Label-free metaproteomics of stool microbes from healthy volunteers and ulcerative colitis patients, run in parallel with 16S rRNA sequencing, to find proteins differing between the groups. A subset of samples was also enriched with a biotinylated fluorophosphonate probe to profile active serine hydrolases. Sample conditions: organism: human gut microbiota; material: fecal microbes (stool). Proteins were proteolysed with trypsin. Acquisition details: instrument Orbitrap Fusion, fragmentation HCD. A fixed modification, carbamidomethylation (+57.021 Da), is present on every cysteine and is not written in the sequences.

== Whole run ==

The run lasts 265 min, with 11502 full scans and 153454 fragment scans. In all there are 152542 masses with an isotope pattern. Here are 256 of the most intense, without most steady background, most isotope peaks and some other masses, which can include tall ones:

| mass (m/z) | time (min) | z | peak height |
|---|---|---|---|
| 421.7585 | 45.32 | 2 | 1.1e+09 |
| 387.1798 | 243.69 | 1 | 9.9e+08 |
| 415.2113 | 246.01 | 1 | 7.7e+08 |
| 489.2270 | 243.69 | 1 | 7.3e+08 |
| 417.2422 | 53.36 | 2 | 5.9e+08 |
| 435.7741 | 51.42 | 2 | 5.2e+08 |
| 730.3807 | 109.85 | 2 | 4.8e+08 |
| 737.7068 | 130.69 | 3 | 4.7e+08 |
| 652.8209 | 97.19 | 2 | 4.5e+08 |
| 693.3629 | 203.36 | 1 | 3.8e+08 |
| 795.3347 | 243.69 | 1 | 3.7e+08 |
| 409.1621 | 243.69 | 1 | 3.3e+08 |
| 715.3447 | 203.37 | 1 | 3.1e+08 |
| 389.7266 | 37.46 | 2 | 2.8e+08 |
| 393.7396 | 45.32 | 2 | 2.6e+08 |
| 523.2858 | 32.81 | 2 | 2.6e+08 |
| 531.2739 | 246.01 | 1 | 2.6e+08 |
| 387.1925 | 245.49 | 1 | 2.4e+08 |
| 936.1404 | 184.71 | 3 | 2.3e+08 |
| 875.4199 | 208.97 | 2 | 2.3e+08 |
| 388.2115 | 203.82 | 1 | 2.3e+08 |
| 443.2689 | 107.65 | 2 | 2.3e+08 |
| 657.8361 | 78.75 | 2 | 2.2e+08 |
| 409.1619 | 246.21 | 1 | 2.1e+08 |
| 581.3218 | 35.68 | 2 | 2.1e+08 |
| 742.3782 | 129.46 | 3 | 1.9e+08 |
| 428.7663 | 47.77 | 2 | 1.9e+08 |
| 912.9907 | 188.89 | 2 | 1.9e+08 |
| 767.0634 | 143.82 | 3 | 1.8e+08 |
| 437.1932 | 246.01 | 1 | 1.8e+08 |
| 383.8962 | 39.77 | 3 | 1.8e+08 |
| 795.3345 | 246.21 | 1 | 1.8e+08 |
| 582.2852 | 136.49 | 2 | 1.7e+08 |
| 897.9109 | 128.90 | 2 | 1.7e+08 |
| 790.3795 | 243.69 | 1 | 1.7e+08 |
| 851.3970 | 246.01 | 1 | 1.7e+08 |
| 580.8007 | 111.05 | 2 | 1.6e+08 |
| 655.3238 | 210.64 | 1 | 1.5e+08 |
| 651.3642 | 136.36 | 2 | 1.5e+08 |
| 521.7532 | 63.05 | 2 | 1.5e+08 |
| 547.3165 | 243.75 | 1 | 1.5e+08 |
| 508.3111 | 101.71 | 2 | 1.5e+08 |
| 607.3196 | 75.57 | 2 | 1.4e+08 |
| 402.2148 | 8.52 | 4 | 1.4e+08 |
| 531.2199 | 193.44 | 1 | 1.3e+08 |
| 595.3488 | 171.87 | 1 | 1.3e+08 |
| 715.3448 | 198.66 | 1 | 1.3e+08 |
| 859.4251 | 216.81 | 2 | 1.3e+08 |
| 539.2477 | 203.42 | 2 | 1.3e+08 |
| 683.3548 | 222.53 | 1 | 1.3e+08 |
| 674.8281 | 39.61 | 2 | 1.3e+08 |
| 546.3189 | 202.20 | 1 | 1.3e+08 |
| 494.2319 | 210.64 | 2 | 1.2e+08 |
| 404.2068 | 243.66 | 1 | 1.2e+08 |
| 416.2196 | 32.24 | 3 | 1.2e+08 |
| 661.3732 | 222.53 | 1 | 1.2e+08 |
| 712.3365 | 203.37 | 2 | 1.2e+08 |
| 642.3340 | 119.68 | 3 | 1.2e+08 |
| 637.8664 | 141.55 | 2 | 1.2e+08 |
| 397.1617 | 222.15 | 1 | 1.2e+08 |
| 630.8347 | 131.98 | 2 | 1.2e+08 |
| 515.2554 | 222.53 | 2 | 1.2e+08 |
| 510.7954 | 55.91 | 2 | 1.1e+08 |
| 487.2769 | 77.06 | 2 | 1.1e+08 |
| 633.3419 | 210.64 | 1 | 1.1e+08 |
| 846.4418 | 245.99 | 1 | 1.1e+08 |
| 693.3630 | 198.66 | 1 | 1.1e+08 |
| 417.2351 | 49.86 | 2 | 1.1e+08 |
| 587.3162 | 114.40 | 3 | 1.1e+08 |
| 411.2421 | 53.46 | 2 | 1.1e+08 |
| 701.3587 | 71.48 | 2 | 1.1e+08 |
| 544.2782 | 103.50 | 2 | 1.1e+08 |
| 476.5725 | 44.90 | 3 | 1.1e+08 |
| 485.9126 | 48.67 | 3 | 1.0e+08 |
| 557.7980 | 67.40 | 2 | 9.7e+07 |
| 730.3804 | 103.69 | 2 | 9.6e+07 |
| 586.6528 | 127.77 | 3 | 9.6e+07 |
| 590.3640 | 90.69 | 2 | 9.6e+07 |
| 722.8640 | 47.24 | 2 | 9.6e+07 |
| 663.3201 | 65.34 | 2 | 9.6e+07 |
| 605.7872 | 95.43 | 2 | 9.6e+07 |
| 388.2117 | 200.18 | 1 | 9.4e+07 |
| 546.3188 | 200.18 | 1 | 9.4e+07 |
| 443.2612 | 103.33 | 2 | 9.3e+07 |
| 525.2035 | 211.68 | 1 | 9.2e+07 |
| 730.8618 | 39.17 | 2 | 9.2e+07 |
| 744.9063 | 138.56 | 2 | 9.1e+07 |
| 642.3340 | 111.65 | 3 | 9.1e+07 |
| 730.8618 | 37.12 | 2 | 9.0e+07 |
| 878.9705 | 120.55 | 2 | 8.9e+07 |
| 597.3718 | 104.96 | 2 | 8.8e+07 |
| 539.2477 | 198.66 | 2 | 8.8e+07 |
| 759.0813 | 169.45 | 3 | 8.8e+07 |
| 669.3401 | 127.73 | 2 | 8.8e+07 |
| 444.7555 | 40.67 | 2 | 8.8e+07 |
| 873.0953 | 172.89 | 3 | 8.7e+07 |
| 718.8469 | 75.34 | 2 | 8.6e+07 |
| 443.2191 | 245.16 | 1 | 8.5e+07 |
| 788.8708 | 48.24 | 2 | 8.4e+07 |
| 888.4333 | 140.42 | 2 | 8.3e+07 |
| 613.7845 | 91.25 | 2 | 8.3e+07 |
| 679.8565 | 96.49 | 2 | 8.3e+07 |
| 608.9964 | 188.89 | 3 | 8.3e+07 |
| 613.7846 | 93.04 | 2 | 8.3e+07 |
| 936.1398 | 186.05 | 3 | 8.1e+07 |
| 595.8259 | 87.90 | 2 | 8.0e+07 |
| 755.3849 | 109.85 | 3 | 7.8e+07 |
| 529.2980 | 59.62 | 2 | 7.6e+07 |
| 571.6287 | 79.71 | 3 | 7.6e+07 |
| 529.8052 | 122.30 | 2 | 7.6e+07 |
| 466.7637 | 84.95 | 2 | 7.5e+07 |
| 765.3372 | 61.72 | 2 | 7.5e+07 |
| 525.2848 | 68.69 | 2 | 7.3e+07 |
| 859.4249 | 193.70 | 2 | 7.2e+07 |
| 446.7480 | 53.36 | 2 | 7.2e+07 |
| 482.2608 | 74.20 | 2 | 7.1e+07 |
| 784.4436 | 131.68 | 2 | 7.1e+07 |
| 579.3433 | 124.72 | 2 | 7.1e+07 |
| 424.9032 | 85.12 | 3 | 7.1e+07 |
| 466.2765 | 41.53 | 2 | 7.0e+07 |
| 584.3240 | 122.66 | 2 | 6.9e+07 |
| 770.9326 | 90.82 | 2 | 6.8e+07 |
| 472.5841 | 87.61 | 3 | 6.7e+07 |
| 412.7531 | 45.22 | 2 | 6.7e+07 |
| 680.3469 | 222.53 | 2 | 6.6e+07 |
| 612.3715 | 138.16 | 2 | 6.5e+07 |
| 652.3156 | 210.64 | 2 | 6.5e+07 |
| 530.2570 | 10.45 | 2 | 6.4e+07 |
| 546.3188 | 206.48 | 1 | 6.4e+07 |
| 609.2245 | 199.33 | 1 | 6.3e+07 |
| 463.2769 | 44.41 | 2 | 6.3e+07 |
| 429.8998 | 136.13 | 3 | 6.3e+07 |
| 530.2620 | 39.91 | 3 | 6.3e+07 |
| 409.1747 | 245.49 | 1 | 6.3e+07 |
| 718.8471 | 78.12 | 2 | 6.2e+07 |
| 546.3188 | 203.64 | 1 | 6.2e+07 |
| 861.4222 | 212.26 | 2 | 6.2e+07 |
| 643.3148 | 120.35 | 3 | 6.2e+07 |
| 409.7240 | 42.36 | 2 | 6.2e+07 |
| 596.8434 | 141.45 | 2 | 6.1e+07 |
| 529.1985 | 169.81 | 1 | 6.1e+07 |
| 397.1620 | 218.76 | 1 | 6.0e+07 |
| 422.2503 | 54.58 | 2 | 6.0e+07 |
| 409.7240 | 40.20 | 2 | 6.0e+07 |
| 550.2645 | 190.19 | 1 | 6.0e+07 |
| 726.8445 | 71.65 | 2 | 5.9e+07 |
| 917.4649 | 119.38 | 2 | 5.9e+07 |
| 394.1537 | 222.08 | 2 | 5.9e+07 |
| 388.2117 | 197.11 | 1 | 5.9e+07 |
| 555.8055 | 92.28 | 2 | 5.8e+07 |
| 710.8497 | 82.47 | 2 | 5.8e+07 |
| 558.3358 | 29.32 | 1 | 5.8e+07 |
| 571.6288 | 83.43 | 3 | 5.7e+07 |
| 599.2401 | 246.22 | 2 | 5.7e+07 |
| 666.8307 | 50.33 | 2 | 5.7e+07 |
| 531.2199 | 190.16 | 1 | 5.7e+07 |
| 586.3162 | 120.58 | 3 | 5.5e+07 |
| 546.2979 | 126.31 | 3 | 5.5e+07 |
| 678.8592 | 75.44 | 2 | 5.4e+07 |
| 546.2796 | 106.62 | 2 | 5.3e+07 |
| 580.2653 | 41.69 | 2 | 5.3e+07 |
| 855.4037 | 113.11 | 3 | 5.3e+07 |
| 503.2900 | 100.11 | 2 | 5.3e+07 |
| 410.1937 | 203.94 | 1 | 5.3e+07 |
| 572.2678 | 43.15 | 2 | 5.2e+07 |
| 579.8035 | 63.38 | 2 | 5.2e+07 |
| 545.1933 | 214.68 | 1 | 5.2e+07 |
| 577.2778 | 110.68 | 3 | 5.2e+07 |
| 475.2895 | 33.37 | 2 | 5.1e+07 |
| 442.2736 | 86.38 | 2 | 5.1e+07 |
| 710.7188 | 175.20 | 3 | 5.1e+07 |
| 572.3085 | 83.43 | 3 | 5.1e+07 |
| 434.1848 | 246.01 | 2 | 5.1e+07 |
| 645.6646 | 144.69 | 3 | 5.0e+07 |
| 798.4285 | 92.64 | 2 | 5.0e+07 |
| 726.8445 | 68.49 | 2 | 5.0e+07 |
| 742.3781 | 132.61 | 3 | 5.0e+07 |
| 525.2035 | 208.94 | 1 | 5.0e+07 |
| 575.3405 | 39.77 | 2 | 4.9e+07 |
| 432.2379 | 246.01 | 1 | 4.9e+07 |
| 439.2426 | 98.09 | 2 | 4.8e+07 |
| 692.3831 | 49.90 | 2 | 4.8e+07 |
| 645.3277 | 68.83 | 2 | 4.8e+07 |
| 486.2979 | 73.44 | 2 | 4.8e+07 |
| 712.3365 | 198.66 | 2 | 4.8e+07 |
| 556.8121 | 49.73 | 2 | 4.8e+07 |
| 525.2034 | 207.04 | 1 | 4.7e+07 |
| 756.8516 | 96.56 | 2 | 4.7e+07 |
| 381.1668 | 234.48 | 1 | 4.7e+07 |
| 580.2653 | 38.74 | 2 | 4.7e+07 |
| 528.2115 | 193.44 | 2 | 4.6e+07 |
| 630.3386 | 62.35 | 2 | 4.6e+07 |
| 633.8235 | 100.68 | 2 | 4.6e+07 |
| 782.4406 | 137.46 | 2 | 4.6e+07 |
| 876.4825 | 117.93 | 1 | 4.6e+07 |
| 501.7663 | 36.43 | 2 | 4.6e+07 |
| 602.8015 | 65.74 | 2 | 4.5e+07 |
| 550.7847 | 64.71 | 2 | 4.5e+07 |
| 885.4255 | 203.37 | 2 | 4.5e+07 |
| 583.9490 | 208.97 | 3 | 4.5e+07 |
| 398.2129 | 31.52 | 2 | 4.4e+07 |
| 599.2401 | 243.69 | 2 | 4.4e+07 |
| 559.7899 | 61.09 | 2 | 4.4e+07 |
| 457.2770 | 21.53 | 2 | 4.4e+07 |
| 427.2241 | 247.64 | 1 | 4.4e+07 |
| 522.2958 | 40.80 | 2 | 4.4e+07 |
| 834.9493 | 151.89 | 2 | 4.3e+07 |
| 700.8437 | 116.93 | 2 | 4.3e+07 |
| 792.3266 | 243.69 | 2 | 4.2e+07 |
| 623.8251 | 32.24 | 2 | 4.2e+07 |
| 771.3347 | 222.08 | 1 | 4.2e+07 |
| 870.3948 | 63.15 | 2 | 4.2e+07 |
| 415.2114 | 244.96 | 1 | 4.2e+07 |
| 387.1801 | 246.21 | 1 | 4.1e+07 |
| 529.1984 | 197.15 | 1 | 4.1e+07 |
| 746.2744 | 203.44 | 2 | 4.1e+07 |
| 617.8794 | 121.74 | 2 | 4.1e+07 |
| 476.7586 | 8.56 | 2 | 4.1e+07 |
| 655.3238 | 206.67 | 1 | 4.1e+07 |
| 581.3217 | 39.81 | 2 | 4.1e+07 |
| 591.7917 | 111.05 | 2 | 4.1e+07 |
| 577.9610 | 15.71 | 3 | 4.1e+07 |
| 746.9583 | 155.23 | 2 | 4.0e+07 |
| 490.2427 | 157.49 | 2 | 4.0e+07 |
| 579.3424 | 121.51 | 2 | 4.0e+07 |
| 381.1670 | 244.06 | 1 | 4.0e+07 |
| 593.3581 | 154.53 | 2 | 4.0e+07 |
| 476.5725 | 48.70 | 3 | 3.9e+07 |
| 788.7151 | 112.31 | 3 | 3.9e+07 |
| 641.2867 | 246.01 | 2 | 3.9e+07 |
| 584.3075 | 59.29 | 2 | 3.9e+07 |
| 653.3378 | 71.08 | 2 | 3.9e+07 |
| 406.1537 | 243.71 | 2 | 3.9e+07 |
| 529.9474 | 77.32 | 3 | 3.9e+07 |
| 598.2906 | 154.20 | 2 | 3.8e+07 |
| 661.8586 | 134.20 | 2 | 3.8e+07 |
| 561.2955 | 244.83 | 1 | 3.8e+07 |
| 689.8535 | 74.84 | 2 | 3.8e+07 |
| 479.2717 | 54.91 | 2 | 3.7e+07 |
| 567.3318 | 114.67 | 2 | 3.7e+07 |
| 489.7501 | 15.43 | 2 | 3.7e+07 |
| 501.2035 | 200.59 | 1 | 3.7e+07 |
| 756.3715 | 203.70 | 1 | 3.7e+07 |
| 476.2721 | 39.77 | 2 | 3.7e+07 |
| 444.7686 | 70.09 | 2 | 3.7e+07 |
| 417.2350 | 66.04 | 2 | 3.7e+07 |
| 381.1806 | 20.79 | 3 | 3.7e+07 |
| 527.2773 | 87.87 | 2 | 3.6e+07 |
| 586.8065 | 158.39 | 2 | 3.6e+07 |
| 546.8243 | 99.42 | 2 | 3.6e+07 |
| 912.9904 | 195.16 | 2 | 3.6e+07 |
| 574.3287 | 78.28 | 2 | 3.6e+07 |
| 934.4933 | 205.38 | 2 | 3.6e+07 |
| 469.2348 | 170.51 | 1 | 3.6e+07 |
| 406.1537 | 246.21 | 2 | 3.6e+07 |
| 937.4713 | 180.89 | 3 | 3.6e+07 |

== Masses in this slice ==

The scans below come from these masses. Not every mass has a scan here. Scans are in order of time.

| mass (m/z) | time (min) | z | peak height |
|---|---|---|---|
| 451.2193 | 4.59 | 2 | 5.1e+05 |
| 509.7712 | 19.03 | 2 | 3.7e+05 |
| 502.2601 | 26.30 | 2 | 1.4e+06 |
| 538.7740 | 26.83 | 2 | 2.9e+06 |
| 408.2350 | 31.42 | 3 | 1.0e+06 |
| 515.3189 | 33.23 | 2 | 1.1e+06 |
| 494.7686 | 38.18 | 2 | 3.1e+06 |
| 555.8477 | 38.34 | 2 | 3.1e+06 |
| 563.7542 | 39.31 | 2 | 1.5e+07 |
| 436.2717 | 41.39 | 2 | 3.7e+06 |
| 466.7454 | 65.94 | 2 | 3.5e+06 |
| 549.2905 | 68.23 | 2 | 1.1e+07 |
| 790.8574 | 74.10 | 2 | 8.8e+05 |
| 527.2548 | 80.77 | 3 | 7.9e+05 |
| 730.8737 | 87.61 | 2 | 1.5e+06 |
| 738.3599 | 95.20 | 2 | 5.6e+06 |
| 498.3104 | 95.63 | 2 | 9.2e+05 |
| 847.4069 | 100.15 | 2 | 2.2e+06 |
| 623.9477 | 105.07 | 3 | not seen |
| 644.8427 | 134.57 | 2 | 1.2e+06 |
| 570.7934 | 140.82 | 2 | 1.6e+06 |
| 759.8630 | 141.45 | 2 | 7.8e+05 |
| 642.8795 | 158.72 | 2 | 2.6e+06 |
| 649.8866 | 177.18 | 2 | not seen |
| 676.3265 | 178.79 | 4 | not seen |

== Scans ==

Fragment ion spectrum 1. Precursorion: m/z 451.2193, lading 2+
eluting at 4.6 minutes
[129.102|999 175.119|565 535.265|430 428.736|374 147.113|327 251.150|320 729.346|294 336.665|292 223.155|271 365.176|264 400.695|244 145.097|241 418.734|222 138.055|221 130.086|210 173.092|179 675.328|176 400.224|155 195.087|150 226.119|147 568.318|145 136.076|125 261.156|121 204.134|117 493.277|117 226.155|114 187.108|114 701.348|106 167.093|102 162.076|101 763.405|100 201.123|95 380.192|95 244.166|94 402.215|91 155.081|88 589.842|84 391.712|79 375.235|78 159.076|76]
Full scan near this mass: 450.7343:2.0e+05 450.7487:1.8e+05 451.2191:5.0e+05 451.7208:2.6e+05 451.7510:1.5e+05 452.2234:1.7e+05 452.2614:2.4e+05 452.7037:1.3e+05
Candidate sequences:
#1 TAGHCISR: 99%
Fragment matches: y1 at 175.119, y3 at 375.235, y4 at 535.265, y5(2+) at 336.665, y6 at 729.346, y6(2+) at 365.176, y7(2+) at 400.695, b2 at 173.092, b2-H2O at 155.081, a2 at 145.097

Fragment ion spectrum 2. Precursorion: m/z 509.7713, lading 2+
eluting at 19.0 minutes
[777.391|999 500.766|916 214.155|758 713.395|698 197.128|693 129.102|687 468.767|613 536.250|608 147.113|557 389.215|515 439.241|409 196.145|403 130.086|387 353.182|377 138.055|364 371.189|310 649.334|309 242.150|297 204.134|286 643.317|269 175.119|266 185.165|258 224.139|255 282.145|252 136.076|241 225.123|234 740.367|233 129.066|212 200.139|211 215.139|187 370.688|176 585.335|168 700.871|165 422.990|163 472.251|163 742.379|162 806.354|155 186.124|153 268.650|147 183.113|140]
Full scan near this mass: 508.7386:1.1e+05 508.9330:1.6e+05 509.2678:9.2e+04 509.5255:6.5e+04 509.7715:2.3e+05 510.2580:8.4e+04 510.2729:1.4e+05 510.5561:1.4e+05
Candidate sequences:
#1 QIGALM[Oxidation]GQGK: 99%
Fragment matches: y1 at 147.113, y2 at 204.134, y4 at 389.215, y5 at 536.250, y6 at 649.334, y8 at 777.391, b2 at 242.150, y1-H2O at 129.102, y1-NH3 at 130.086, y2-H2O at 186.124, y5-CH4SO at 472.251, y6-CH4SO at 585.335, y8-CH4SO at 713.395, b2-H2O at 224.139, b2-NH3 at 225.123, b3-NH3 at 282.145, b4-NH3 at 353.182, a2 at 214.155, precursor-H2O(2+) at 500.766, GA internal at 129.066

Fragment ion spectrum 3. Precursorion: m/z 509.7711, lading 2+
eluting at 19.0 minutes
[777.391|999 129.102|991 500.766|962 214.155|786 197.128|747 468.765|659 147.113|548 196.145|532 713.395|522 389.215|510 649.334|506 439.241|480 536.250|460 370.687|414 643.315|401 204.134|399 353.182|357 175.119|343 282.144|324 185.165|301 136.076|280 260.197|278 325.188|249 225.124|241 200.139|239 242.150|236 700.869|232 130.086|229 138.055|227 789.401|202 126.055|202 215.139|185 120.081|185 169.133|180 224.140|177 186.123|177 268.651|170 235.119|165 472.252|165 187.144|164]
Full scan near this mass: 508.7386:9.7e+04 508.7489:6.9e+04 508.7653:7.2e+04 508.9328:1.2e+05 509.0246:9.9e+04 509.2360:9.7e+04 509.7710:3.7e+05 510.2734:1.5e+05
The same precursor as scan 2 and at about the same time. The peaks in common include that scan's b2, y1, y2, y4, y5, y6 and y8.
Candidate sequences:
#1 QIGALM[Oxidation]GQGK: 99%
Fragment matches: y1 at 147.113, y2 at 204.134, y4 at 389.215, y5 at 536.250, y6 at 649.334, y8 at 777.391, b2 at 242.150, y1-H2O at 129.102, y1-NH3 at 130.086, y2-H2O at 186.123, y5-CH4SO at 472.252, y8-CH4SO at 713.395, b2-H2O at 224.140, b2-NH3 at 225.124, b3-NH3 at 282.144, b4-NH3 at 353.182, a2 at 214.155, precursor-H2O(2+) at 500.766

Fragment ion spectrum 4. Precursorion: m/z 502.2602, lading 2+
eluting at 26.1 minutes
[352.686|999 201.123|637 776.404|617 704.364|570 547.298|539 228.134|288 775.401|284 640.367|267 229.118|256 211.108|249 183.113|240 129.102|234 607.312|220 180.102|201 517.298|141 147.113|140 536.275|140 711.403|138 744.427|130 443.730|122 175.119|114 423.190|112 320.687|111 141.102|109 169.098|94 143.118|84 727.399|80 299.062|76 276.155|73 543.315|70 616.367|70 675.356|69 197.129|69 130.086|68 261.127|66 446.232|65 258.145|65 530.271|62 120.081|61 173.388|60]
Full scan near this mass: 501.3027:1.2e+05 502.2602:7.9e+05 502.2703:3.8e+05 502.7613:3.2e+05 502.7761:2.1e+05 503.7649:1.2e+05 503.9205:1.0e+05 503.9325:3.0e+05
Candidate sequences:
#1 EVAPALM[Oxidation]EK: 99%
Fragment matches: y1 at 147.113, y2 at 276.155, y3 at 423.190, y4 at 536.275, y5 at 607.312, y6 at 704.364, y6(2+) at 352.686, y7 at 775.401, b2 at 229.118, y1-H2O at 129.102, y1-NH3 at 130.086, y2-H2O at 258.145, y5-CH4SO at 543.315, y6-CH4SO at 640.367, y6-CH4SO(2+) at 320.687, y7-CH4SO at 711.403, b2-H2O at 211.108, a2 at 201.123, AP-CO internal at 141.102, AP internal at 169.098, LM[Oxidation] internal at 261.127

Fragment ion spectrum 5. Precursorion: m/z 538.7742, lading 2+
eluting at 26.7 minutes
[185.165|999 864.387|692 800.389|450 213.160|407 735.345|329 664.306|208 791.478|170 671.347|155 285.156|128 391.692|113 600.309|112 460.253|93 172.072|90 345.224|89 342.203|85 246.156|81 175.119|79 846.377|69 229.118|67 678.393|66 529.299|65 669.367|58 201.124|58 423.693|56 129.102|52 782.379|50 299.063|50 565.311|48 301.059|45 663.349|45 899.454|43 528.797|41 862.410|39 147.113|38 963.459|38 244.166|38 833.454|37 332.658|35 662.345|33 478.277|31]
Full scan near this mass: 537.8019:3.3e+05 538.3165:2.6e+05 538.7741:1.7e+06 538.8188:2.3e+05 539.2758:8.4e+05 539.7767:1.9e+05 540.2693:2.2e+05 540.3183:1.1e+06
Candidate sequences:
#1 LVEAGM[Oxidation]DVAR: 99%
Fragment matches: y1 at 175.119, y2 at 246.156, y3 at 345.224, y4 at 460.253, y6 at 664.306, y6(2+) at 332.658, y7 at 735.345, y8 at 864.387, y9 at 963.459, b2 at 213.160, b3 at 342.203, y6-CH4SO at 600.309, y7-CH4SO at 671.347, y8-CH4SO at 800.389, y8-H2O at 846.377, y8-H2O(2+) at 423.693, y9-CH4SO at 899.454, a2 at 185.165, VE-CO internal at 201.124, VE internal at 229.118

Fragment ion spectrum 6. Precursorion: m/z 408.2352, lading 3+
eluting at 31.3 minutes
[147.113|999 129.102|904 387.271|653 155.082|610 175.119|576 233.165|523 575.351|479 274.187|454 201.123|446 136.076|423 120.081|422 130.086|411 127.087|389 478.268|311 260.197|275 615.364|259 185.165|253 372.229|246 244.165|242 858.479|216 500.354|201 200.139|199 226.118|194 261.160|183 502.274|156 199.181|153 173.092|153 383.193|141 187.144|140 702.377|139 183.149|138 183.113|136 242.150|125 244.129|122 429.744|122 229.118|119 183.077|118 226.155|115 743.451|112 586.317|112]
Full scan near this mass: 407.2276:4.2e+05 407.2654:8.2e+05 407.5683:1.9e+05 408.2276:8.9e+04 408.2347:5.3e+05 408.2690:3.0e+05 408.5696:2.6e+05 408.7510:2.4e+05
Candidate sequences:
#1 GPLPDKLQQAR: 99%
Fragment matches: y1 at 175.119, y4 at 502.274, y5 at 615.364, y6 at 743.451, y6(2+) at 372.229, y7 at 858.479, y7(2+) at 429.744, y8(2+) at 478.268, b2 at 155.082, a2 at 127.087

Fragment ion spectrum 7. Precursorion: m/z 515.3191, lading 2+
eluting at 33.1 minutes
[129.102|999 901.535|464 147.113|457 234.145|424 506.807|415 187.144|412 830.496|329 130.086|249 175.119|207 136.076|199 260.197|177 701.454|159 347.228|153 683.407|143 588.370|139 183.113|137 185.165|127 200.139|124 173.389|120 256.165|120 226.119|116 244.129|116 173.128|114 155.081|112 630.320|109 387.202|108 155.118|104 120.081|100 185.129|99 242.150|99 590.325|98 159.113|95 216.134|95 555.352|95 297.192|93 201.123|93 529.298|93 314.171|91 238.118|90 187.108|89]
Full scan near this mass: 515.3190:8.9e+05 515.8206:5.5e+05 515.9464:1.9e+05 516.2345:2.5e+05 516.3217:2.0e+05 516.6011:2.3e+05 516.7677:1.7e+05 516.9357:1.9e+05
Candidate sequences: unknown

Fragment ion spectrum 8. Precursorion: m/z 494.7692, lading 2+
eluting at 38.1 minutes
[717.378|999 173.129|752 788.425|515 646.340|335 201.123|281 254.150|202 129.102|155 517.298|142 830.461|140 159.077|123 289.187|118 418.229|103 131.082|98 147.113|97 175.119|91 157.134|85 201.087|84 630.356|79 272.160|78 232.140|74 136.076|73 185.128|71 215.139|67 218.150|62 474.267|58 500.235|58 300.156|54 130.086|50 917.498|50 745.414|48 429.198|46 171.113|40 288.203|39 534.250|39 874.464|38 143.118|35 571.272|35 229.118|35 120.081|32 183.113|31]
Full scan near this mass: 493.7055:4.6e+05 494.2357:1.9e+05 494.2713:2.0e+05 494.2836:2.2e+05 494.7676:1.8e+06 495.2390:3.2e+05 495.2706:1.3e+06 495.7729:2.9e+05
Candidate sequences:
#1 ASIAEVEAAK: 99%
Fragment matches: y1 at 147.113, y2 at 218.150, y3 at 289.187, y4 at 418.229, y5 at 517.298, y6 at 646.340, y7 at 717.378, y8 at 830.461, y9 at 917.498, b2 at 159.077, b3 at 272.160, y1-H2O at 129.102, y1-NH3 at 130.086, y2-NH3 at 201.123, b3-H2O at 254.150, a2 at 131.082, IA-CO internal at 157.134, IA internal at 185.128, AE internal at 201.087, EV internal at 229.118, AEV internal at 300.156, AEVE internal at 429.198

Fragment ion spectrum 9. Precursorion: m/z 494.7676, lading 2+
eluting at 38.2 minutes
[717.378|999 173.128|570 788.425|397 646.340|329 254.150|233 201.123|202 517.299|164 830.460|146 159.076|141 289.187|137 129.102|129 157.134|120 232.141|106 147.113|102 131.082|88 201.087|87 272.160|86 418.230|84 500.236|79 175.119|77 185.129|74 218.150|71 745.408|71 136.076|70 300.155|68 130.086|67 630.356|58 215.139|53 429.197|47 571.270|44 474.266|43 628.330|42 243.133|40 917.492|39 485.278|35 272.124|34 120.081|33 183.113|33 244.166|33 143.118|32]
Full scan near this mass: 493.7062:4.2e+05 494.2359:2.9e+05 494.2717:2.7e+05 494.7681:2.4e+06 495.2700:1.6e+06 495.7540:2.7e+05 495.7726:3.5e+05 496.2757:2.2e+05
The same precursor as scan 8 and at about the same time. Shared peaks include scan 8's y2, y3, y4, y5, y6, y7, y8 and y9.
Candidate sequences:
#1 ASIAEVEAAK: 99%
Fragment matches: y1 at 147.113, y2 at 218.150, y3 at 289.187, y4 at 418.230, y5 at 517.299, y6 at 646.340, y7 at 717.378, y8 at 830.460, y9 at 917.492, b2 at 159.076, b3 at 272.160, y1-H2O at 129.102, y1-NH3 at 130.086, y2-NH3 at 201.123, y6-H2O at 628.330, b3-H2O at 254.150, a2 at 131.082, a3 at 244.166, IA-CO internal at 157.134, IA internal at 185.129, AE internal at 201.087, EAA internal at 272.124, AEV internal at 300.155, AEVE internal at 429.197

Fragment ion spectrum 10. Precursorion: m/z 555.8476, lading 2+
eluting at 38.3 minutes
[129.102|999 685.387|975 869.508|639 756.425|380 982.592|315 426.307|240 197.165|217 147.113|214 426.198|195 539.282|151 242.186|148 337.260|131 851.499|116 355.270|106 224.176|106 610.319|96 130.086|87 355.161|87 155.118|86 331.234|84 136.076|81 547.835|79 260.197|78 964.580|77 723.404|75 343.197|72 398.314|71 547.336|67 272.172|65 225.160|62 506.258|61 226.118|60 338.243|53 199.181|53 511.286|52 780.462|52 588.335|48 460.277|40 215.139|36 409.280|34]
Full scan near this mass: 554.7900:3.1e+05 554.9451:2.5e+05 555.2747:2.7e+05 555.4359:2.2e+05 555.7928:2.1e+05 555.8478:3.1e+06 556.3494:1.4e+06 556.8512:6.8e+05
Candidate sequences:
#1 KLLAPGAEAIK: 99%
Fragment matches: y1 at 147.113, y2 at 260.197, y3 at 331.234, y4 at 460.277, y6 at 588.335, y7 at 685.387, y7(2+) at 343.197, y8 at 756.425, y9 at 869.508, y10 at 982.592, b2 at 242.186, b3 at 355.270, b4 at 426.307, b8 at 780.462, b9 at 851.499, b10 at 964.580, y1-H2O at 129.102, y1-NH3 at 130.086, b2-H2O at 224.176, b2-NH3 at 225.160, b3-H2O at 337.260, b3-NH3 at 338.243, b4-NH3 at 409.280, a4 at 398.314, precursor-NH3(2+) at 547.336, APG internal at 226.118, PGAE internal at 355.161, PGAEA internal at 426.198, PGAEAI internal at 539.282, precursor-NH3(2+) 13C at 547.835

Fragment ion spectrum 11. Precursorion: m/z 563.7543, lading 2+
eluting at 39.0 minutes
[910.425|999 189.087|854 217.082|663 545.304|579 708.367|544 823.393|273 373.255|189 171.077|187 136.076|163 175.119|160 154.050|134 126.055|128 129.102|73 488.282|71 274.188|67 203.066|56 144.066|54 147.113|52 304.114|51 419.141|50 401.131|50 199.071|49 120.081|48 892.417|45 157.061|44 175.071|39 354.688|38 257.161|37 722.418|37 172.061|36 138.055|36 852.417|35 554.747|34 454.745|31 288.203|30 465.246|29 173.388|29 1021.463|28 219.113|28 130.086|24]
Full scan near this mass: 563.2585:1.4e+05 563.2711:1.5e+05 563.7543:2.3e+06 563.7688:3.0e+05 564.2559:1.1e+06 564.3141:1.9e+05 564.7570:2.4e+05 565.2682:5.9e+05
Candidate sequences:
#1 SESDYGDVVR: 99%
Fragment matches: y1 at 175.119, y2 at 274.188, y3 at 373.255, y4 at 488.282, y5 at 545.304, y6 at 708.367, y6(2+) at 354.688, y7 at 823.393, y8 at 910.425, b2 at 217.082, b3 at 304.114, b4 at 419.141, y2-NH3 at 257.161, y8-H2O at 892.417, y9-H2O at 1021.463, b2-H2O at 199.071, b4-H2O at 401.131, a2 at 189.087, precursor-H2O(2+) at 554.747, SD-CO internal at 175.071, SD internal at 203.066, imm Y at 136.076

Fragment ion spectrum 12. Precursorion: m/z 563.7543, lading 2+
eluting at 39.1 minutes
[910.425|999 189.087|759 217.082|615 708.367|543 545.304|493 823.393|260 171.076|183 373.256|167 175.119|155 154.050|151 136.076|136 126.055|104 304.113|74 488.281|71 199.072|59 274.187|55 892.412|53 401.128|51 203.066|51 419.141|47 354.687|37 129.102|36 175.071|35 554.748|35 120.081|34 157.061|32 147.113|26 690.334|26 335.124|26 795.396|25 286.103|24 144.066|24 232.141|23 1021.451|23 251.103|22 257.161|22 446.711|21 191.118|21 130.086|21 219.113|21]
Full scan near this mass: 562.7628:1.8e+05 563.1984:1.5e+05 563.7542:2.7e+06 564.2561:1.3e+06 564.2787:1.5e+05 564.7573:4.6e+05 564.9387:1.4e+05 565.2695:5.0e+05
The same precursor as scan 11 and at about the same time. The peaks in common include scan 11's y2, y3, y4, y5, y6, y6(2+), y7 and y8.
Candidate sequences:
#1 SESDYGDVVR: 99%
Fragment matches: y1 at 175.119, y2 at 274.187, y3 at 373.256, y4 at 488.281, y5 at 545.304, y6 at 708.367, y6(2+) at 354.687, y7 at 823.393, y8 at 910.425, b2 at 217.082, b3 at 304.113, b4 at 419.141, y2-NH3 at 257.161, y8-H2O at 892.412, y8-H2O(2+) at 446.711, y9-H2O at 1021.451, b2-H2O at 199.072, b3-H2O at 286.103, b4-H2O at 401.128, a2 at 189.087, precursor-H2O(2+) at 554.748, SD-CO internal at 175.071, SD internal at 203.066, imm Y at 136.076

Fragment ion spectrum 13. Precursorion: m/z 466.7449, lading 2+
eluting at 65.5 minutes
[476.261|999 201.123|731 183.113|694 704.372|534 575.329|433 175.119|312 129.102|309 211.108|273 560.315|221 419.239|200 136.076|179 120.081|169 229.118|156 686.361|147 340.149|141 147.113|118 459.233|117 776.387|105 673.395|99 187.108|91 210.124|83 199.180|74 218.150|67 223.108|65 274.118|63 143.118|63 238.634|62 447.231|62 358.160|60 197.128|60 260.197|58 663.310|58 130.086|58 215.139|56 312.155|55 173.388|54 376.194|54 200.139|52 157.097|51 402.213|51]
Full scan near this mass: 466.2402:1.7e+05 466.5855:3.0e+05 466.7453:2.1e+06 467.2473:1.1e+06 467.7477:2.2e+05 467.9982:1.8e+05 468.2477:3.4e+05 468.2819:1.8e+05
Candidate sequences: no reliable match

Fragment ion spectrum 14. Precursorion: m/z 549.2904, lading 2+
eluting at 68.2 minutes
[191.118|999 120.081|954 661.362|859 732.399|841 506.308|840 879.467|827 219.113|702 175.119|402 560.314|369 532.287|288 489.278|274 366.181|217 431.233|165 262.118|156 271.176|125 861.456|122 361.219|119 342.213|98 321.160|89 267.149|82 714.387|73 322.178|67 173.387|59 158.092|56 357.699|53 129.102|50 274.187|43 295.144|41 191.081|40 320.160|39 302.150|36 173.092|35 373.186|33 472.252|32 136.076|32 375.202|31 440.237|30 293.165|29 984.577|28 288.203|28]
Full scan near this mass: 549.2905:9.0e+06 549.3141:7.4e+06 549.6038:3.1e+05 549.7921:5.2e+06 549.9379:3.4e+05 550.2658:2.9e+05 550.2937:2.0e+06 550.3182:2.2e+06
Candidate sequences:
#1 AFFATAQSVR: 99%
Fragment matches: y1 at 175.119, y2 at 274.187, y3 at 361.219, y4 at 489.278, y5 at 560.314, y6 at 661.362, y7 at 732.399, y8 at 879.467, y8(2+) at 440.237, b2 at 219.113, b3 at 366.181, y1-NH3 at 158.092, y4-NH3 at 472.252, y6-H2O(2+) at 322.178, y7-H2O at 714.387, y7-H2O(2+) at 357.699, y8-H2O at 861.456, y8-H2O(2+) at 431.233, a2 at 191.118, AT internal at 173.092, FF-CO internal at 267.149, FF internal at 295.144, FAT-H2O internal at 302.150, FAT internal at 320.160, imm F at 120.081

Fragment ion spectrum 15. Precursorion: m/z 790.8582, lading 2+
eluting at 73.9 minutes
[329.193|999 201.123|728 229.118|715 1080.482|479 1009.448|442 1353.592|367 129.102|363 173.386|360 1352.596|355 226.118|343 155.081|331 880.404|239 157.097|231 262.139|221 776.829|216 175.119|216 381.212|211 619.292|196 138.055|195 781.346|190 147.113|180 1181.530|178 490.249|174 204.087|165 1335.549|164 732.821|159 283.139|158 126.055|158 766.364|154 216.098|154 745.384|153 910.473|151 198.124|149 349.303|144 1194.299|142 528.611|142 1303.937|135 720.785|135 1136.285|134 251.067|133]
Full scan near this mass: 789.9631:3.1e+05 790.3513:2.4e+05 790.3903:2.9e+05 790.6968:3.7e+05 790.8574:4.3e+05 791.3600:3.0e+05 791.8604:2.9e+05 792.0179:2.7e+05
Candidate sequences:
#1 VEGNTAENFEDIDK: 99%
Fragment matches: y1 at 147.113, y2 at 262.139, y4 at 490.249, y5 at 619.292, y6 at 766.364, y7 at 880.404, y8 at 1009.448, y9 at 1080.482, y10 at 1181.530, y12 at 1352.596, b2 at 229.118, y1-H2O at 129.102, a2 at 201.123, NT internal at 216.098, y12 13C at 1353.592

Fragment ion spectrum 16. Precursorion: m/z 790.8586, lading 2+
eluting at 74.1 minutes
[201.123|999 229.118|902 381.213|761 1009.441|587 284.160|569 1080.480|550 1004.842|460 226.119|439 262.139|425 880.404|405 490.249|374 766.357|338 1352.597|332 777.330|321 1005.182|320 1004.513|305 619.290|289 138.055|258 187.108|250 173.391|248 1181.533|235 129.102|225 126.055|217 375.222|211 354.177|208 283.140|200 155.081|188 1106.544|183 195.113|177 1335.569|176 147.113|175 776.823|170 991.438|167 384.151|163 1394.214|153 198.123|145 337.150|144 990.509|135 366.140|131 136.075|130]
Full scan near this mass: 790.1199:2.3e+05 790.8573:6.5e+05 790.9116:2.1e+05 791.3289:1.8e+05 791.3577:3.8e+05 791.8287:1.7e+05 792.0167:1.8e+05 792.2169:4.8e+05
The same precursor as scan 15 and at about the same time. Recurring here: that scan's y4, y5, y6, y7, y8, y9, y10 and y12.
Candidate sequences:
#1 VEGNTAENFEDIDK: 99%
Fragment matches: y1 at 147.113, y2 at 262.139, y3 at 375.222, y4 at 490.249, y5 at 619.290, y6 at 766.357, y7 at 880.404, y8 at 1009.441, y9 at 1080.480, y10 at 1181.533, y12 at 1352.597, b2 at 229.118, y1-H2O at 129.102, y8-H2O at 991.438, y12-NH3 at 1335.569, a2 at 201.123

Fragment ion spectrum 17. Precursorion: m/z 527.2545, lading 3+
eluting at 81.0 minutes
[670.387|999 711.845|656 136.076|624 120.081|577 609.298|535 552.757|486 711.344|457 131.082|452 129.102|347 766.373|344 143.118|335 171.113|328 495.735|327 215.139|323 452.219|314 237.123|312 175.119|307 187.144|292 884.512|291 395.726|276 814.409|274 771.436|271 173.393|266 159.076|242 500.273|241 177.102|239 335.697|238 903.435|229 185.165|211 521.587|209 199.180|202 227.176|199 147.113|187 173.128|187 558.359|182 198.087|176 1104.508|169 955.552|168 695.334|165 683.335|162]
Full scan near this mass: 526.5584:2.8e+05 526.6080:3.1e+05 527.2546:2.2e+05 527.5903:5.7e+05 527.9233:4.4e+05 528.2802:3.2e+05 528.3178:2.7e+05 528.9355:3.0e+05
Candidate sequences:
#1 GTGFLNSHADEIYR: 99%
Fragment matches: y1 at 175.119, y5 at 695.334, y6 at 766.373, y7 at 903.435, y7(2+) at 452.219, y8(2+) at 495.735, y9 at 1104.508, y9(2+) at 552.757, y10(2+) at 609.298, y12(2+) at 711.344, b2 at 159.076, b3-H2O at 198.087, a2 at 131.082, imm F at 120.081, imm Y at 136.076, y12(2+) 13C at 711.845

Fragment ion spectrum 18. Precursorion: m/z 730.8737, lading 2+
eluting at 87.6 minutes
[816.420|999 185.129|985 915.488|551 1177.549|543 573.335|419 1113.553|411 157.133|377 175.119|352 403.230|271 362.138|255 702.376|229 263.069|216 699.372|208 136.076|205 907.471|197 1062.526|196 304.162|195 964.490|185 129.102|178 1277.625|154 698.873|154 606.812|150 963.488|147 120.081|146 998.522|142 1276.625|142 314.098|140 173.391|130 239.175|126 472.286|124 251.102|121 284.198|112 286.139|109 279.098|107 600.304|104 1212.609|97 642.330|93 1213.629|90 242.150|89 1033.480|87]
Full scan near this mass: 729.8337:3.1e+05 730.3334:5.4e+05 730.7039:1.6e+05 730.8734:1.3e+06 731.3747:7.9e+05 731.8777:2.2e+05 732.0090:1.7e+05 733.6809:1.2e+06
Candidate sequences:
#1 IAVDM[Oxidation]VNEGLVER: 99%
Fragment matches: y1 at 175.119, y2 at 304.162, y3 at 403.230, y5 at 573.335, y6 at 702.376, y7 at 816.420, y8 at 915.488, y9 at 1062.526, y10 at 1177.549, y11 at 1276.625, b2 at 185.129, b3 at 284.198, y9-CH4SO at 998.522, y10-CH4SO at 1113.553, a2 at 157.133, precursor-CH4SO(2+) at 698.873, DM[Oxidation] internal at 263.069, AVD internal at 286.139, VDM[Oxidation] internal at 362.138, precursor-CH4SO(2+) 13C at 699.372, y11 13C at 1277.625

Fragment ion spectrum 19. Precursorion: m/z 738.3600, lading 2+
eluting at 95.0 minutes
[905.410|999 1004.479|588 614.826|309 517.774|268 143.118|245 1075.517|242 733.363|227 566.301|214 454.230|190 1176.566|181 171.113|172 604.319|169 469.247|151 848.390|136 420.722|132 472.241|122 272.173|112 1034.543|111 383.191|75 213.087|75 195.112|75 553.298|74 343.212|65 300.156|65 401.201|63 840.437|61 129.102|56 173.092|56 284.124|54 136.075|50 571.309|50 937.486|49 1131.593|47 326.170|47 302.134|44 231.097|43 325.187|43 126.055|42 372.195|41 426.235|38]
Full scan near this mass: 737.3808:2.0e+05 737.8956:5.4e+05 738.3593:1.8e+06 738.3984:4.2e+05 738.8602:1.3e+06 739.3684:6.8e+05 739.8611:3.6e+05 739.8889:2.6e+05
Candidate sequences:
#1 GLETAVGDEGGFAPR: 99%
Fragment matches: y2 at 272.173, y3 at 343.212, y6 at 604.319, y7 at 733.363, y8 at 848.390, y9 at 905.410, y10 at 1004.479, y11 at 1075.517, y12 at 1176.566, b2 at 171.113, b3 at 300.156, b4 at 401.201, b5 at 472.241, b6 at 571.309, b4-H2O at 383.191, b5-H2O at 454.230, b6-H2O at 553.298, a2 at 143.118, TA internal at 173.092, ET-H2O internal at 213.087, ET internal at 231.097, ETA-H2O internal at 284.124, ETA internal at 302.134

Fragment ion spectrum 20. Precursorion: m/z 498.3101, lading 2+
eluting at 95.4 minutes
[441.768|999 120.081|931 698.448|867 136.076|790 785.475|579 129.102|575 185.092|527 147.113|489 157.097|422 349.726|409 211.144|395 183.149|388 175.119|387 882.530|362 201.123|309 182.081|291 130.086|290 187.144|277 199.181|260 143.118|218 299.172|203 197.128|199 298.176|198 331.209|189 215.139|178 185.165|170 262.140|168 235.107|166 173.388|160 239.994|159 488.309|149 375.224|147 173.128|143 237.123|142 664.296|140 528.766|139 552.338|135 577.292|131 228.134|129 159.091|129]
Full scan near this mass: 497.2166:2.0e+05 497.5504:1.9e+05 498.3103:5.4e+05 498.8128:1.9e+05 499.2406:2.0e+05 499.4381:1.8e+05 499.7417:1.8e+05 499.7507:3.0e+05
Candidate sequences:
#1 LPSPLLIDK: 99%
Fragment matches: y1 at 147.113, y2 at 262.140, y3 at 375.224, y4 at 488.309, y6 at 698.448, y6(2+) at 349.726, y7 at 785.475, y8 at 882.530, y8(2+) at 441.768, b2 at 211.144, b3 at 298.176, y1-H2O at 129.102, y1-NH3 at 130.086, a2 at 183.149, PS-CO internal at 157.097, PS internal at 185.092, PLLID internal at 552.338

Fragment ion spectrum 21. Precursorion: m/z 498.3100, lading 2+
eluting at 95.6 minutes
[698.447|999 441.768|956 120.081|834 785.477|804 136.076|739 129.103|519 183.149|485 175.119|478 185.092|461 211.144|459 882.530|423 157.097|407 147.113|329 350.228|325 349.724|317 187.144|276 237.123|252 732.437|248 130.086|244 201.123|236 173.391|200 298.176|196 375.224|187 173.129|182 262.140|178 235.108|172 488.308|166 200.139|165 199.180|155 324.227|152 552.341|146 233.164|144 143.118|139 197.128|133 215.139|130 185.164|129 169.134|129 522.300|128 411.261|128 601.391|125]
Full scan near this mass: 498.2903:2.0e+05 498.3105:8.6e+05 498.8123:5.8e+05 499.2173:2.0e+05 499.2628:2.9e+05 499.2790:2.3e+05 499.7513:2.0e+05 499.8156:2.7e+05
The same precursor as scan 20 and at about the same time. The peaks in common include scan 20's y2, y3, y4, y6, y6(2+), y7, y8 and y8(2+).
Candidate sequences:
#1 LPSPLLIDK: 99%
Fragment matches: y1 at 147.113, y2 at 262.140, y3 at 375.224, y4 at 488.308, y5 at 601.391, y6 at 698.447, y6(2+) at 349.724, y7 at 785.477, y8 at 882.530, y8(2+) at 441.768, b2 at 211.144, b3 at 298.176, y1-H2O at 129.103, y1-NH3 at 130.086, a2 at 183.149, PS-CO internal at 157.097, PS internal at 185.092, PLL internal at 324.227, SPLL internal at 411.261, PLLID internal at 552.341

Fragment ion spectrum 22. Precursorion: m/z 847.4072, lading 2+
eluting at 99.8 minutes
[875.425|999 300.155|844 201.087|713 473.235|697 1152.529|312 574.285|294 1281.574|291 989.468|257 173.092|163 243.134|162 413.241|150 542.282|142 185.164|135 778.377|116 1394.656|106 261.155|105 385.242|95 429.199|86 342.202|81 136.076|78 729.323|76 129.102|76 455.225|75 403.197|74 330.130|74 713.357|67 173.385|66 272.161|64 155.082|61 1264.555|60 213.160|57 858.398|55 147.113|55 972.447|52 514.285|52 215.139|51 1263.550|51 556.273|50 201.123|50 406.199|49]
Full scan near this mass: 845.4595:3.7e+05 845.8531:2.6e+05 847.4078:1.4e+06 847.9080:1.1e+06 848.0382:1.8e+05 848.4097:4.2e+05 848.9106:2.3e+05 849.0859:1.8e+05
Candidate sequences:
#1 AEVIEYNPGFTPDNK: 99%
Fragment matches: y1 at 147.113, y2 at 261.155, y4 at 473.235, y5 at 574.285, y7 at 778.377, y8 at 875.425, y9 at 989.468, y10 at 1152.529, y11 at 1281.574, y12 at 1394.656, b2 at 201.087, b3 at 300.155, b4 at 413.241, b5 at 542.282, y1-H2O at 129.102, y4-H2O at 455.225, y5-H2O at 556.273, y8-NH3 at 858.398, y9-NH3 at 972.447, y11-NH3 at 1264.555, a2 at 173.092, a3 at 272.161, a4 at 385.242, a5 at 514.285, PG internal at 155.082, VI-CO internal at 185.164, VI internal at 213.160, IE-CO internal at 215.139, IE internal at 243.134, EVI internal at 342.202, PGFT internal at 403.197, IEY internal at 406.199, imm Y at 136.076

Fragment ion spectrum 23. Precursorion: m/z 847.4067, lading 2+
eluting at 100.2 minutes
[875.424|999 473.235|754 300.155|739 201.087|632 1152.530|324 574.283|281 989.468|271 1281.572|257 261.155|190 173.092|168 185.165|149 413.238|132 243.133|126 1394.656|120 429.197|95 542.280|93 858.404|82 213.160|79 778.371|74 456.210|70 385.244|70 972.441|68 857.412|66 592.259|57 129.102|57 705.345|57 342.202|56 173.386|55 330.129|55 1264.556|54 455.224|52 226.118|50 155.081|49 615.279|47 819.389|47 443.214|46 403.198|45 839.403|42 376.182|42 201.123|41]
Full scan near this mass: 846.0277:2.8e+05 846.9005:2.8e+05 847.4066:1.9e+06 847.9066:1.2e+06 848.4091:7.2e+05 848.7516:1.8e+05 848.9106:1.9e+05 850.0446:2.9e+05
Same precursor as scan 22 and at about the same time. Recurring here: that scan's y4, y5, y7, y8, y9, y10, y11 and y12.
Candidate sequences:
#1 AEVIEYNPGFTPDNK: 99%
Fragment matches: y2 at 261.155, y3 at 376.182, y4 at 473.235, y5 at 574.283, y7 at 778.371, y8 at 875.424, y9 at 989.468, y10 at 1152.530, y11 at 1281.572, y12 at 1394.656, b2 at 201.087, b3 at 300.155, b4 at 413.238, b5 at 542.280, b6 at 705.345, b7 at 819.389, y1-H2O at 129.102, y4-H2O at 455.224, y4-NH3 at 456.210, y8-H2O at 857.412, y8-NH3 at 858.404, y9-NH3 at 972.441, y11-NH3 at 1264.556, a2 at 173.092, a4 at 385.244, PG internal at 155.081, VI-CO internal at 185.165, VI internal at 213.160, IE internal at 243.133, EVI internal at 342.202, PGFT internal at 403.198, PGFTPD internal at 615.279

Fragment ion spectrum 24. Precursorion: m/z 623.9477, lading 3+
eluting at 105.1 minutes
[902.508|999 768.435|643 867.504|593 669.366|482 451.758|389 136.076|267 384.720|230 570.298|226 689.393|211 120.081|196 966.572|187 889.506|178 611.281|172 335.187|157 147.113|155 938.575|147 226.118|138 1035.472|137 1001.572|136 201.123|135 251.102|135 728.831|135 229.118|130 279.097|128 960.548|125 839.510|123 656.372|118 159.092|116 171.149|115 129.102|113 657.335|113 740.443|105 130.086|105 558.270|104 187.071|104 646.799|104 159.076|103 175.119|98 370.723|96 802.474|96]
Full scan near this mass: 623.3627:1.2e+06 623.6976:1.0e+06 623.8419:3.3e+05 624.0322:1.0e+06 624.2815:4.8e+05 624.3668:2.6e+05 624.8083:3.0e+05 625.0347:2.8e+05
Candidate sequences:
#1 ADIDYAWEEAHTTYGK: 90%
Fragment matches: y1 at 147.113, y9 at 1035.472, y10(2+) at 611.281, y11(2+) at 646.799, b2 at 187.071, y1-H2O at 129.102, y1-NH3 at 130.086, a2 at 159.076, imm Y at 136.076, imm W at 159.092

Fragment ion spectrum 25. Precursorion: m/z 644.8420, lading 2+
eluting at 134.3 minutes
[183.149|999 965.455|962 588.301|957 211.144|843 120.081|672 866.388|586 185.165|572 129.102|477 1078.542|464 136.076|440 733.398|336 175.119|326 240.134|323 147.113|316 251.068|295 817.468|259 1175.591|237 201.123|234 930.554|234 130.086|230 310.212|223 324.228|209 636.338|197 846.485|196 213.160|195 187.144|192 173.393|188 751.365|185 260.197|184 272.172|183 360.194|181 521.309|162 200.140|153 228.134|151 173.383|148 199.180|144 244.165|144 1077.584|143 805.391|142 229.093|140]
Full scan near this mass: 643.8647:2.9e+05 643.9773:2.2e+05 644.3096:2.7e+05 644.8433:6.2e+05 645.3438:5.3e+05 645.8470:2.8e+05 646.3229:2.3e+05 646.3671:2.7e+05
Candidate sequences:
#1 LPIVDDDFNLK: 99%
Fragment matches: y1 at 147.113, y2 at 260.197, y4 at 521.309, y5 at 636.338, y6 at 751.365, y7 at 866.388, y8 at 965.455, y9 at 1078.542, y10 at 1175.591, y10(2+) at 588.301, b2 at 211.144, b3 at 324.228, y1-H2O at 129.102, y1-NH3 at 130.086, a2 at 183.149, IV-CO internal at 185.165, NL-CO internal at 200.140, IV internal at 213.160, NL internal at 228.134, PIV internal at 310.212, imm F at 120.081

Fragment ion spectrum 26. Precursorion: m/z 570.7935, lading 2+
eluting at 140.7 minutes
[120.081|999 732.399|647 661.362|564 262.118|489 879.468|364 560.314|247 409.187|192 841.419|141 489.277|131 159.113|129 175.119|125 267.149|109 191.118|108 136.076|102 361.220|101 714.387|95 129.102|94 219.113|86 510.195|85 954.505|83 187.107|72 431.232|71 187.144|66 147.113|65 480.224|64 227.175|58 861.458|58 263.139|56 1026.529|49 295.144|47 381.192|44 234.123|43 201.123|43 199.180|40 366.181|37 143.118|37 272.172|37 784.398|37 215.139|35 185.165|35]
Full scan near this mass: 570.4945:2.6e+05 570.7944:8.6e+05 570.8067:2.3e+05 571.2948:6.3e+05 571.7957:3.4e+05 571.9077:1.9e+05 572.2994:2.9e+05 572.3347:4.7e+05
Relative to scan 14, this peptide measures about 43.01 Da heavier. Shared peaks include scan 14's y1, y3, y4, y5, y6, y7 and y8. Shifted by that mass: that scan's b2 to 262.118, b3 to 409.187.
Candidate sequences:
#1 [Carbamyl]-AFFATAQSVR: 85%
Fragment matches: y1 at 175.119, y3 at 361.220, y4 at 489.277, y5 at 560.314, y6 at 661.362, y7 at 732.399, y8 at 879.468, y9 at 1026.529, b2 at 262.118, b3 at 409.187, b4 at 480.224, y7-H2O at 714.387, y8-H2O at 861.458, y8-H2O(2+) at 431.232, a2 at 234.123, a3 at 381.192, SV-CO internal at 159.113, SV internal at 187.107, FA-CO internal at 191.118, FA internal at 219.113, FF-CO internal at 267.149, FF internal at 295.144, FFA internal at 366.181, imm F at 120.081

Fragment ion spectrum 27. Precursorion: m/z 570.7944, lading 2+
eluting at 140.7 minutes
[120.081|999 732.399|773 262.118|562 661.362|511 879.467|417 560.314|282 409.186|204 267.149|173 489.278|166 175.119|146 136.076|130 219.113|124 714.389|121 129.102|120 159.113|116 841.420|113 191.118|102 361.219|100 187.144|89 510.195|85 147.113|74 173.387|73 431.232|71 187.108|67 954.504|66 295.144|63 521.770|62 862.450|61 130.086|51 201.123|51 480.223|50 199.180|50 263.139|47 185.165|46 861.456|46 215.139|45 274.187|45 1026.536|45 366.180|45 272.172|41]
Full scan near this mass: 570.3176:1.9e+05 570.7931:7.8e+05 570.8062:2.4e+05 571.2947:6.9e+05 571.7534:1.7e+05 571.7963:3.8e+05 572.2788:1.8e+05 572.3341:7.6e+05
The same precursor as scan 26 and at about the same time. Recurring here: scan 26's y1, y3, y4, y5, y6, y7, y8 and y9.
Candidate sequences:
#1 [Carbamyl]-AFFATAQSVR: 85%
Fragment matches: y1 at 175.119, y2 at 274.187, y3 at 361.219, y4 at 489.278, y5 at 560.314, y6 at 661.362, y7 at 732.399, y8 at 879.467, y9 at 1026.536, b2 at 262.118, b3 at 409.186, b4 at 480.223, y7-H2O at 714.389, y8-H2O at 861.456, y8-H2O(2+) at 431.232, SV-CO internal at 159.113, SV internal at 187.108, FA-CO internal at 191.118, FA internal at 219.113, FF-CO internal at 267.149, FF internal at 295.144, FFA internal at 366.180, imm F at 120.081

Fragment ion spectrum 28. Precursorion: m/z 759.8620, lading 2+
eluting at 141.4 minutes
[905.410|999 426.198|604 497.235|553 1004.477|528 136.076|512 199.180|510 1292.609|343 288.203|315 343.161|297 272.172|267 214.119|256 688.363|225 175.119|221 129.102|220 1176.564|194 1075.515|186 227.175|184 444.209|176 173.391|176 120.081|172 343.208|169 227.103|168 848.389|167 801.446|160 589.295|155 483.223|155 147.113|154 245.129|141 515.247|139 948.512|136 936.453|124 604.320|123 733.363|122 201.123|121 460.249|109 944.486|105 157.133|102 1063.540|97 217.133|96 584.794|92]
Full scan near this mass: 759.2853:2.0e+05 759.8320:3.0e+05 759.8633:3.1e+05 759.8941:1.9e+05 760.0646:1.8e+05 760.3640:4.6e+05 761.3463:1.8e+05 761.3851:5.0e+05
Against scan 19, this peptide measures about 43.00 Da heavier. Shared peaks include scan 19's y3, y6, y7, y8, y9, y10, y11 and y12. Moved by the same mass: that scan's b2 to 214.119, b3 to 343.161, b4 to 444.209, b5 to 515.247.
Candidate sequences:
#1 [Carbamyl]-GLETAVGDEGGFAPR: 85%
Fragment matches: y1 at 175.119, y2 at 272.172, y3 at 343.208, y6 at 604.320, y7 at 733.363, y8 at 848.389, y9 at 905.410, y10 at 1004.477, y11 at 1075.515, y12 at 1176.564, b2 at 214.119, b3 at 343.161, b4 at 444.209, b5 at 515.247, b4-H2O at 426.198, b5-H2O at 497.235, imm F at 120.081

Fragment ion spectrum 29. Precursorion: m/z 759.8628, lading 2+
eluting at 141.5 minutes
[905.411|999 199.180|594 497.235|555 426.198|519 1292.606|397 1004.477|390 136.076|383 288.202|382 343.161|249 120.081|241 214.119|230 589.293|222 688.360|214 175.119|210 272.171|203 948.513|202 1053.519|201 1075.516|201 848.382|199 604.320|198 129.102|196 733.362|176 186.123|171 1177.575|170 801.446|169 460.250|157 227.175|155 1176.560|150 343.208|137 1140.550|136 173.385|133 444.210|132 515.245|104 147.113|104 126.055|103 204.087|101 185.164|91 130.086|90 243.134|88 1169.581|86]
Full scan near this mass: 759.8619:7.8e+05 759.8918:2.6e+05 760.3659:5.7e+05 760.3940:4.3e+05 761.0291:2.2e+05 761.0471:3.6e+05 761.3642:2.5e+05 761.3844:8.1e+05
Same precursor as scan 28 and at about the same time. The peaks in common include that scan's y3, y6, y7, y8, y9, y10, y11 and y12.
Candidate sequences:
#1 [Carbamyl]-GLETAVGDEGGFAPR: 85%
Fragment matches: y1 at 175.119, y2 at 272.171, y3 at 343.208, y6 at 604.320, y7 at 733.362, y8 at 848.382, y9 at 905.411, y10 at 1004.477, y11 at 1075.516, y12 at 1176.560, b2 at 214.119, b3 at 343.161, b4 at 444.210, b5 at 515.245, b4-H2O at 426.198, b5-H2O at 497.235, a2 at 186.123, LE internal at 243.134, imm F at 120.081

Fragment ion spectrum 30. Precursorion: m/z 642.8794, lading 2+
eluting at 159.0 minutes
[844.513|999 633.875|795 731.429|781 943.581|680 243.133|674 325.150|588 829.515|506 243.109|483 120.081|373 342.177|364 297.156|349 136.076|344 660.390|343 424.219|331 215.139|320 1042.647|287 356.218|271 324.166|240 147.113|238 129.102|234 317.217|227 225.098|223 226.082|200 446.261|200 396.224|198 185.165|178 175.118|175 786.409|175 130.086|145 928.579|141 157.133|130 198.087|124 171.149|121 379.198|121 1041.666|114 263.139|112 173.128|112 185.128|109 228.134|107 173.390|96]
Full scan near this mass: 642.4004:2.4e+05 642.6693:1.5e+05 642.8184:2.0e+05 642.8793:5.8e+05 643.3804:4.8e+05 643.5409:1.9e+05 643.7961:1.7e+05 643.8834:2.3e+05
Candidate sequences:
#1 QNVVLATIEGLK: 99%
Fragment matches: y1 at 147.113, y3 at 317.217, y4 at 446.261, y6 at 660.390, y7 at 731.429, y8 at 844.513, y9 at 943.581, y10 at 1042.647, b2 at 243.109, b3 at 342.177, y1-H2O at 129.102, y1-NH3 at 130.086, b2-H2O at 225.098, b2-NH3 at 226.082, b3-H2O at 324.166, b3-NH3 at 325.150, b4-NH3 at 424.219, precursor-H2O(2+) at 633.875, LA-CO internal at 157.133, LA internal at 185.128, TI internal at 215.139, IE internal at 243.133

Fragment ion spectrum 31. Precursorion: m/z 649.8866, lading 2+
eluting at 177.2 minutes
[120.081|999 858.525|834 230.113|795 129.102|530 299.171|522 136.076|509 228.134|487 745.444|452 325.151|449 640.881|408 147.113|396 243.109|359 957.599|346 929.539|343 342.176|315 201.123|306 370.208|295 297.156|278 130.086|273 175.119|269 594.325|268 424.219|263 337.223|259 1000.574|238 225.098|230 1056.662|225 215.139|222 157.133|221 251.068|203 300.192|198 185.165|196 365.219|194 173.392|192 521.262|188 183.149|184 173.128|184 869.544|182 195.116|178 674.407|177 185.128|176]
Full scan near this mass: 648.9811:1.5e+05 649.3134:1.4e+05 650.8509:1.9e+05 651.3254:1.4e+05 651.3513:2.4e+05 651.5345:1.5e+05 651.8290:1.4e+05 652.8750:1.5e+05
Compared with scan 30, this peptide measures about 14.01 Da heavier. Shared peaks include that scan's b2, b3 and y1. Shifted by that mass: scan 30's y6 to 674.407, y7 to 745.444, y8 to 858.525, y9 to 957.599, y10 to 1056.662.
Candidate sequences:
#1 QNVVLATIE[Methyl]GLK: 85%
Fragment matches: y1 at 147.113, y6 at 674.407, y7 at 745.444, y8 at 858.525, y9 at 957.599, y10 at 1056.662, b2 at 243.109, b3 at 342.176, y1-H2O at 129.102, y1-NH3 at 130.086, y3-NH3 at 300.192, b2-H2O at 225.098, b3-NH3 at 325.151, b4-NH3 at 424.219, precursor-H2O(2+) at 640.881

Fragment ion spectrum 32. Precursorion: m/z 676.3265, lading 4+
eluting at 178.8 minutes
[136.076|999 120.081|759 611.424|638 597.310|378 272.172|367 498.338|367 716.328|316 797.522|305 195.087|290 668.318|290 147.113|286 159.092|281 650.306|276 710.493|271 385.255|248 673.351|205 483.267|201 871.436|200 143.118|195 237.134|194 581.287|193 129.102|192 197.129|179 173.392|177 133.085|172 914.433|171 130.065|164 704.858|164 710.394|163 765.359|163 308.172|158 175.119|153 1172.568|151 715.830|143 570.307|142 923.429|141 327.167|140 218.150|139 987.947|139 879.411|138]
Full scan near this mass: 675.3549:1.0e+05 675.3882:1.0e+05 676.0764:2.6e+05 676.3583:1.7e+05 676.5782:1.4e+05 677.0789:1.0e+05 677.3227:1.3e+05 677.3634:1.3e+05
Candidate sequences:
#1 HGIWSSYESFVHVIDSM[Oxidation]LNQHAK with an M+1 precursor: 99%
Fragment matches: y1 at 147.113, y2 at 218.150, y4 at 483.267, y5 at 597.310, y6 at 710.394, y10 at 1172.568, y12(2+) at 704.858, y15(2+) at 871.436, b2 at 195.087, b3 at 308.172, b5 at 581.287, b6 at 668.318, b12(2+) at 715.830, b13(2+) at 765.359, b15(2+) at 879.411, y1-H2O at 129.102, b6-H2O at 650.306, VH internal at 237.134, imm F at 120.081, imm Y at 136.076, imm W at 159.092, b12(2+) 13C at 716.328

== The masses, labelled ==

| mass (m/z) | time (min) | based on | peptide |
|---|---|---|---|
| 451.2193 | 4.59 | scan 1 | TAGHCISR |
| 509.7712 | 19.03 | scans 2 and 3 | QIGALM[Oxidation]GQGK |
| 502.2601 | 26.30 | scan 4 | EVAPALM[Oxidation]EK |
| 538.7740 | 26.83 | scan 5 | LVEAGM[Oxidation]DVAR |
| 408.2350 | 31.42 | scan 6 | GPLPDKLQQAR |
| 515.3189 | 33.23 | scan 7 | not assigned |
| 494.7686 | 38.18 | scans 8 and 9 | ASIAEVEAAK |
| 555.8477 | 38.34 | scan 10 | KLLAPGAEAIK |
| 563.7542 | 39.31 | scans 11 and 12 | SESDYGDVVR |
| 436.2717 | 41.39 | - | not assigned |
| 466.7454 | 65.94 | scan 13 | not assigned |
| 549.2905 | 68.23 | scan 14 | AFFATAQSVR |
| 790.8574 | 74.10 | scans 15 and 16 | VEGNTAENFEDIDK |
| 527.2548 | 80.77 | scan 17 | GTGFLNSHADEIYR |
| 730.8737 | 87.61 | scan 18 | IAVDM[Oxidation]VNEGLVER |
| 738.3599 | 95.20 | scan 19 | GLETAVGDEGGFAPR |
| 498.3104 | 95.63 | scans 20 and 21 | LPSPLLIDK |
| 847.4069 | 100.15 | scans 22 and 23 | AEVIEYNPGFTPDNK |
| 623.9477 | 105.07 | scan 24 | ADIDYAWEEAHTTYGK |
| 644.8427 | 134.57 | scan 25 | LPIVDDDFNLK |
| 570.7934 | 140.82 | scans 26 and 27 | [Carbamyl]-AFFATAQSVR |
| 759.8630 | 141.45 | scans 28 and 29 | [Carbamyl]-GLETAVGDEGGFAPR |
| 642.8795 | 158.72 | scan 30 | QNVVLATIEGLK |
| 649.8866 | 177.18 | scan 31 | QNVVLATIE[Methyl]GLK |
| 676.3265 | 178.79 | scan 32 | HGIWSSYESFVHVIDSM[Oxidation]LNQHAK with an M+1 precursor |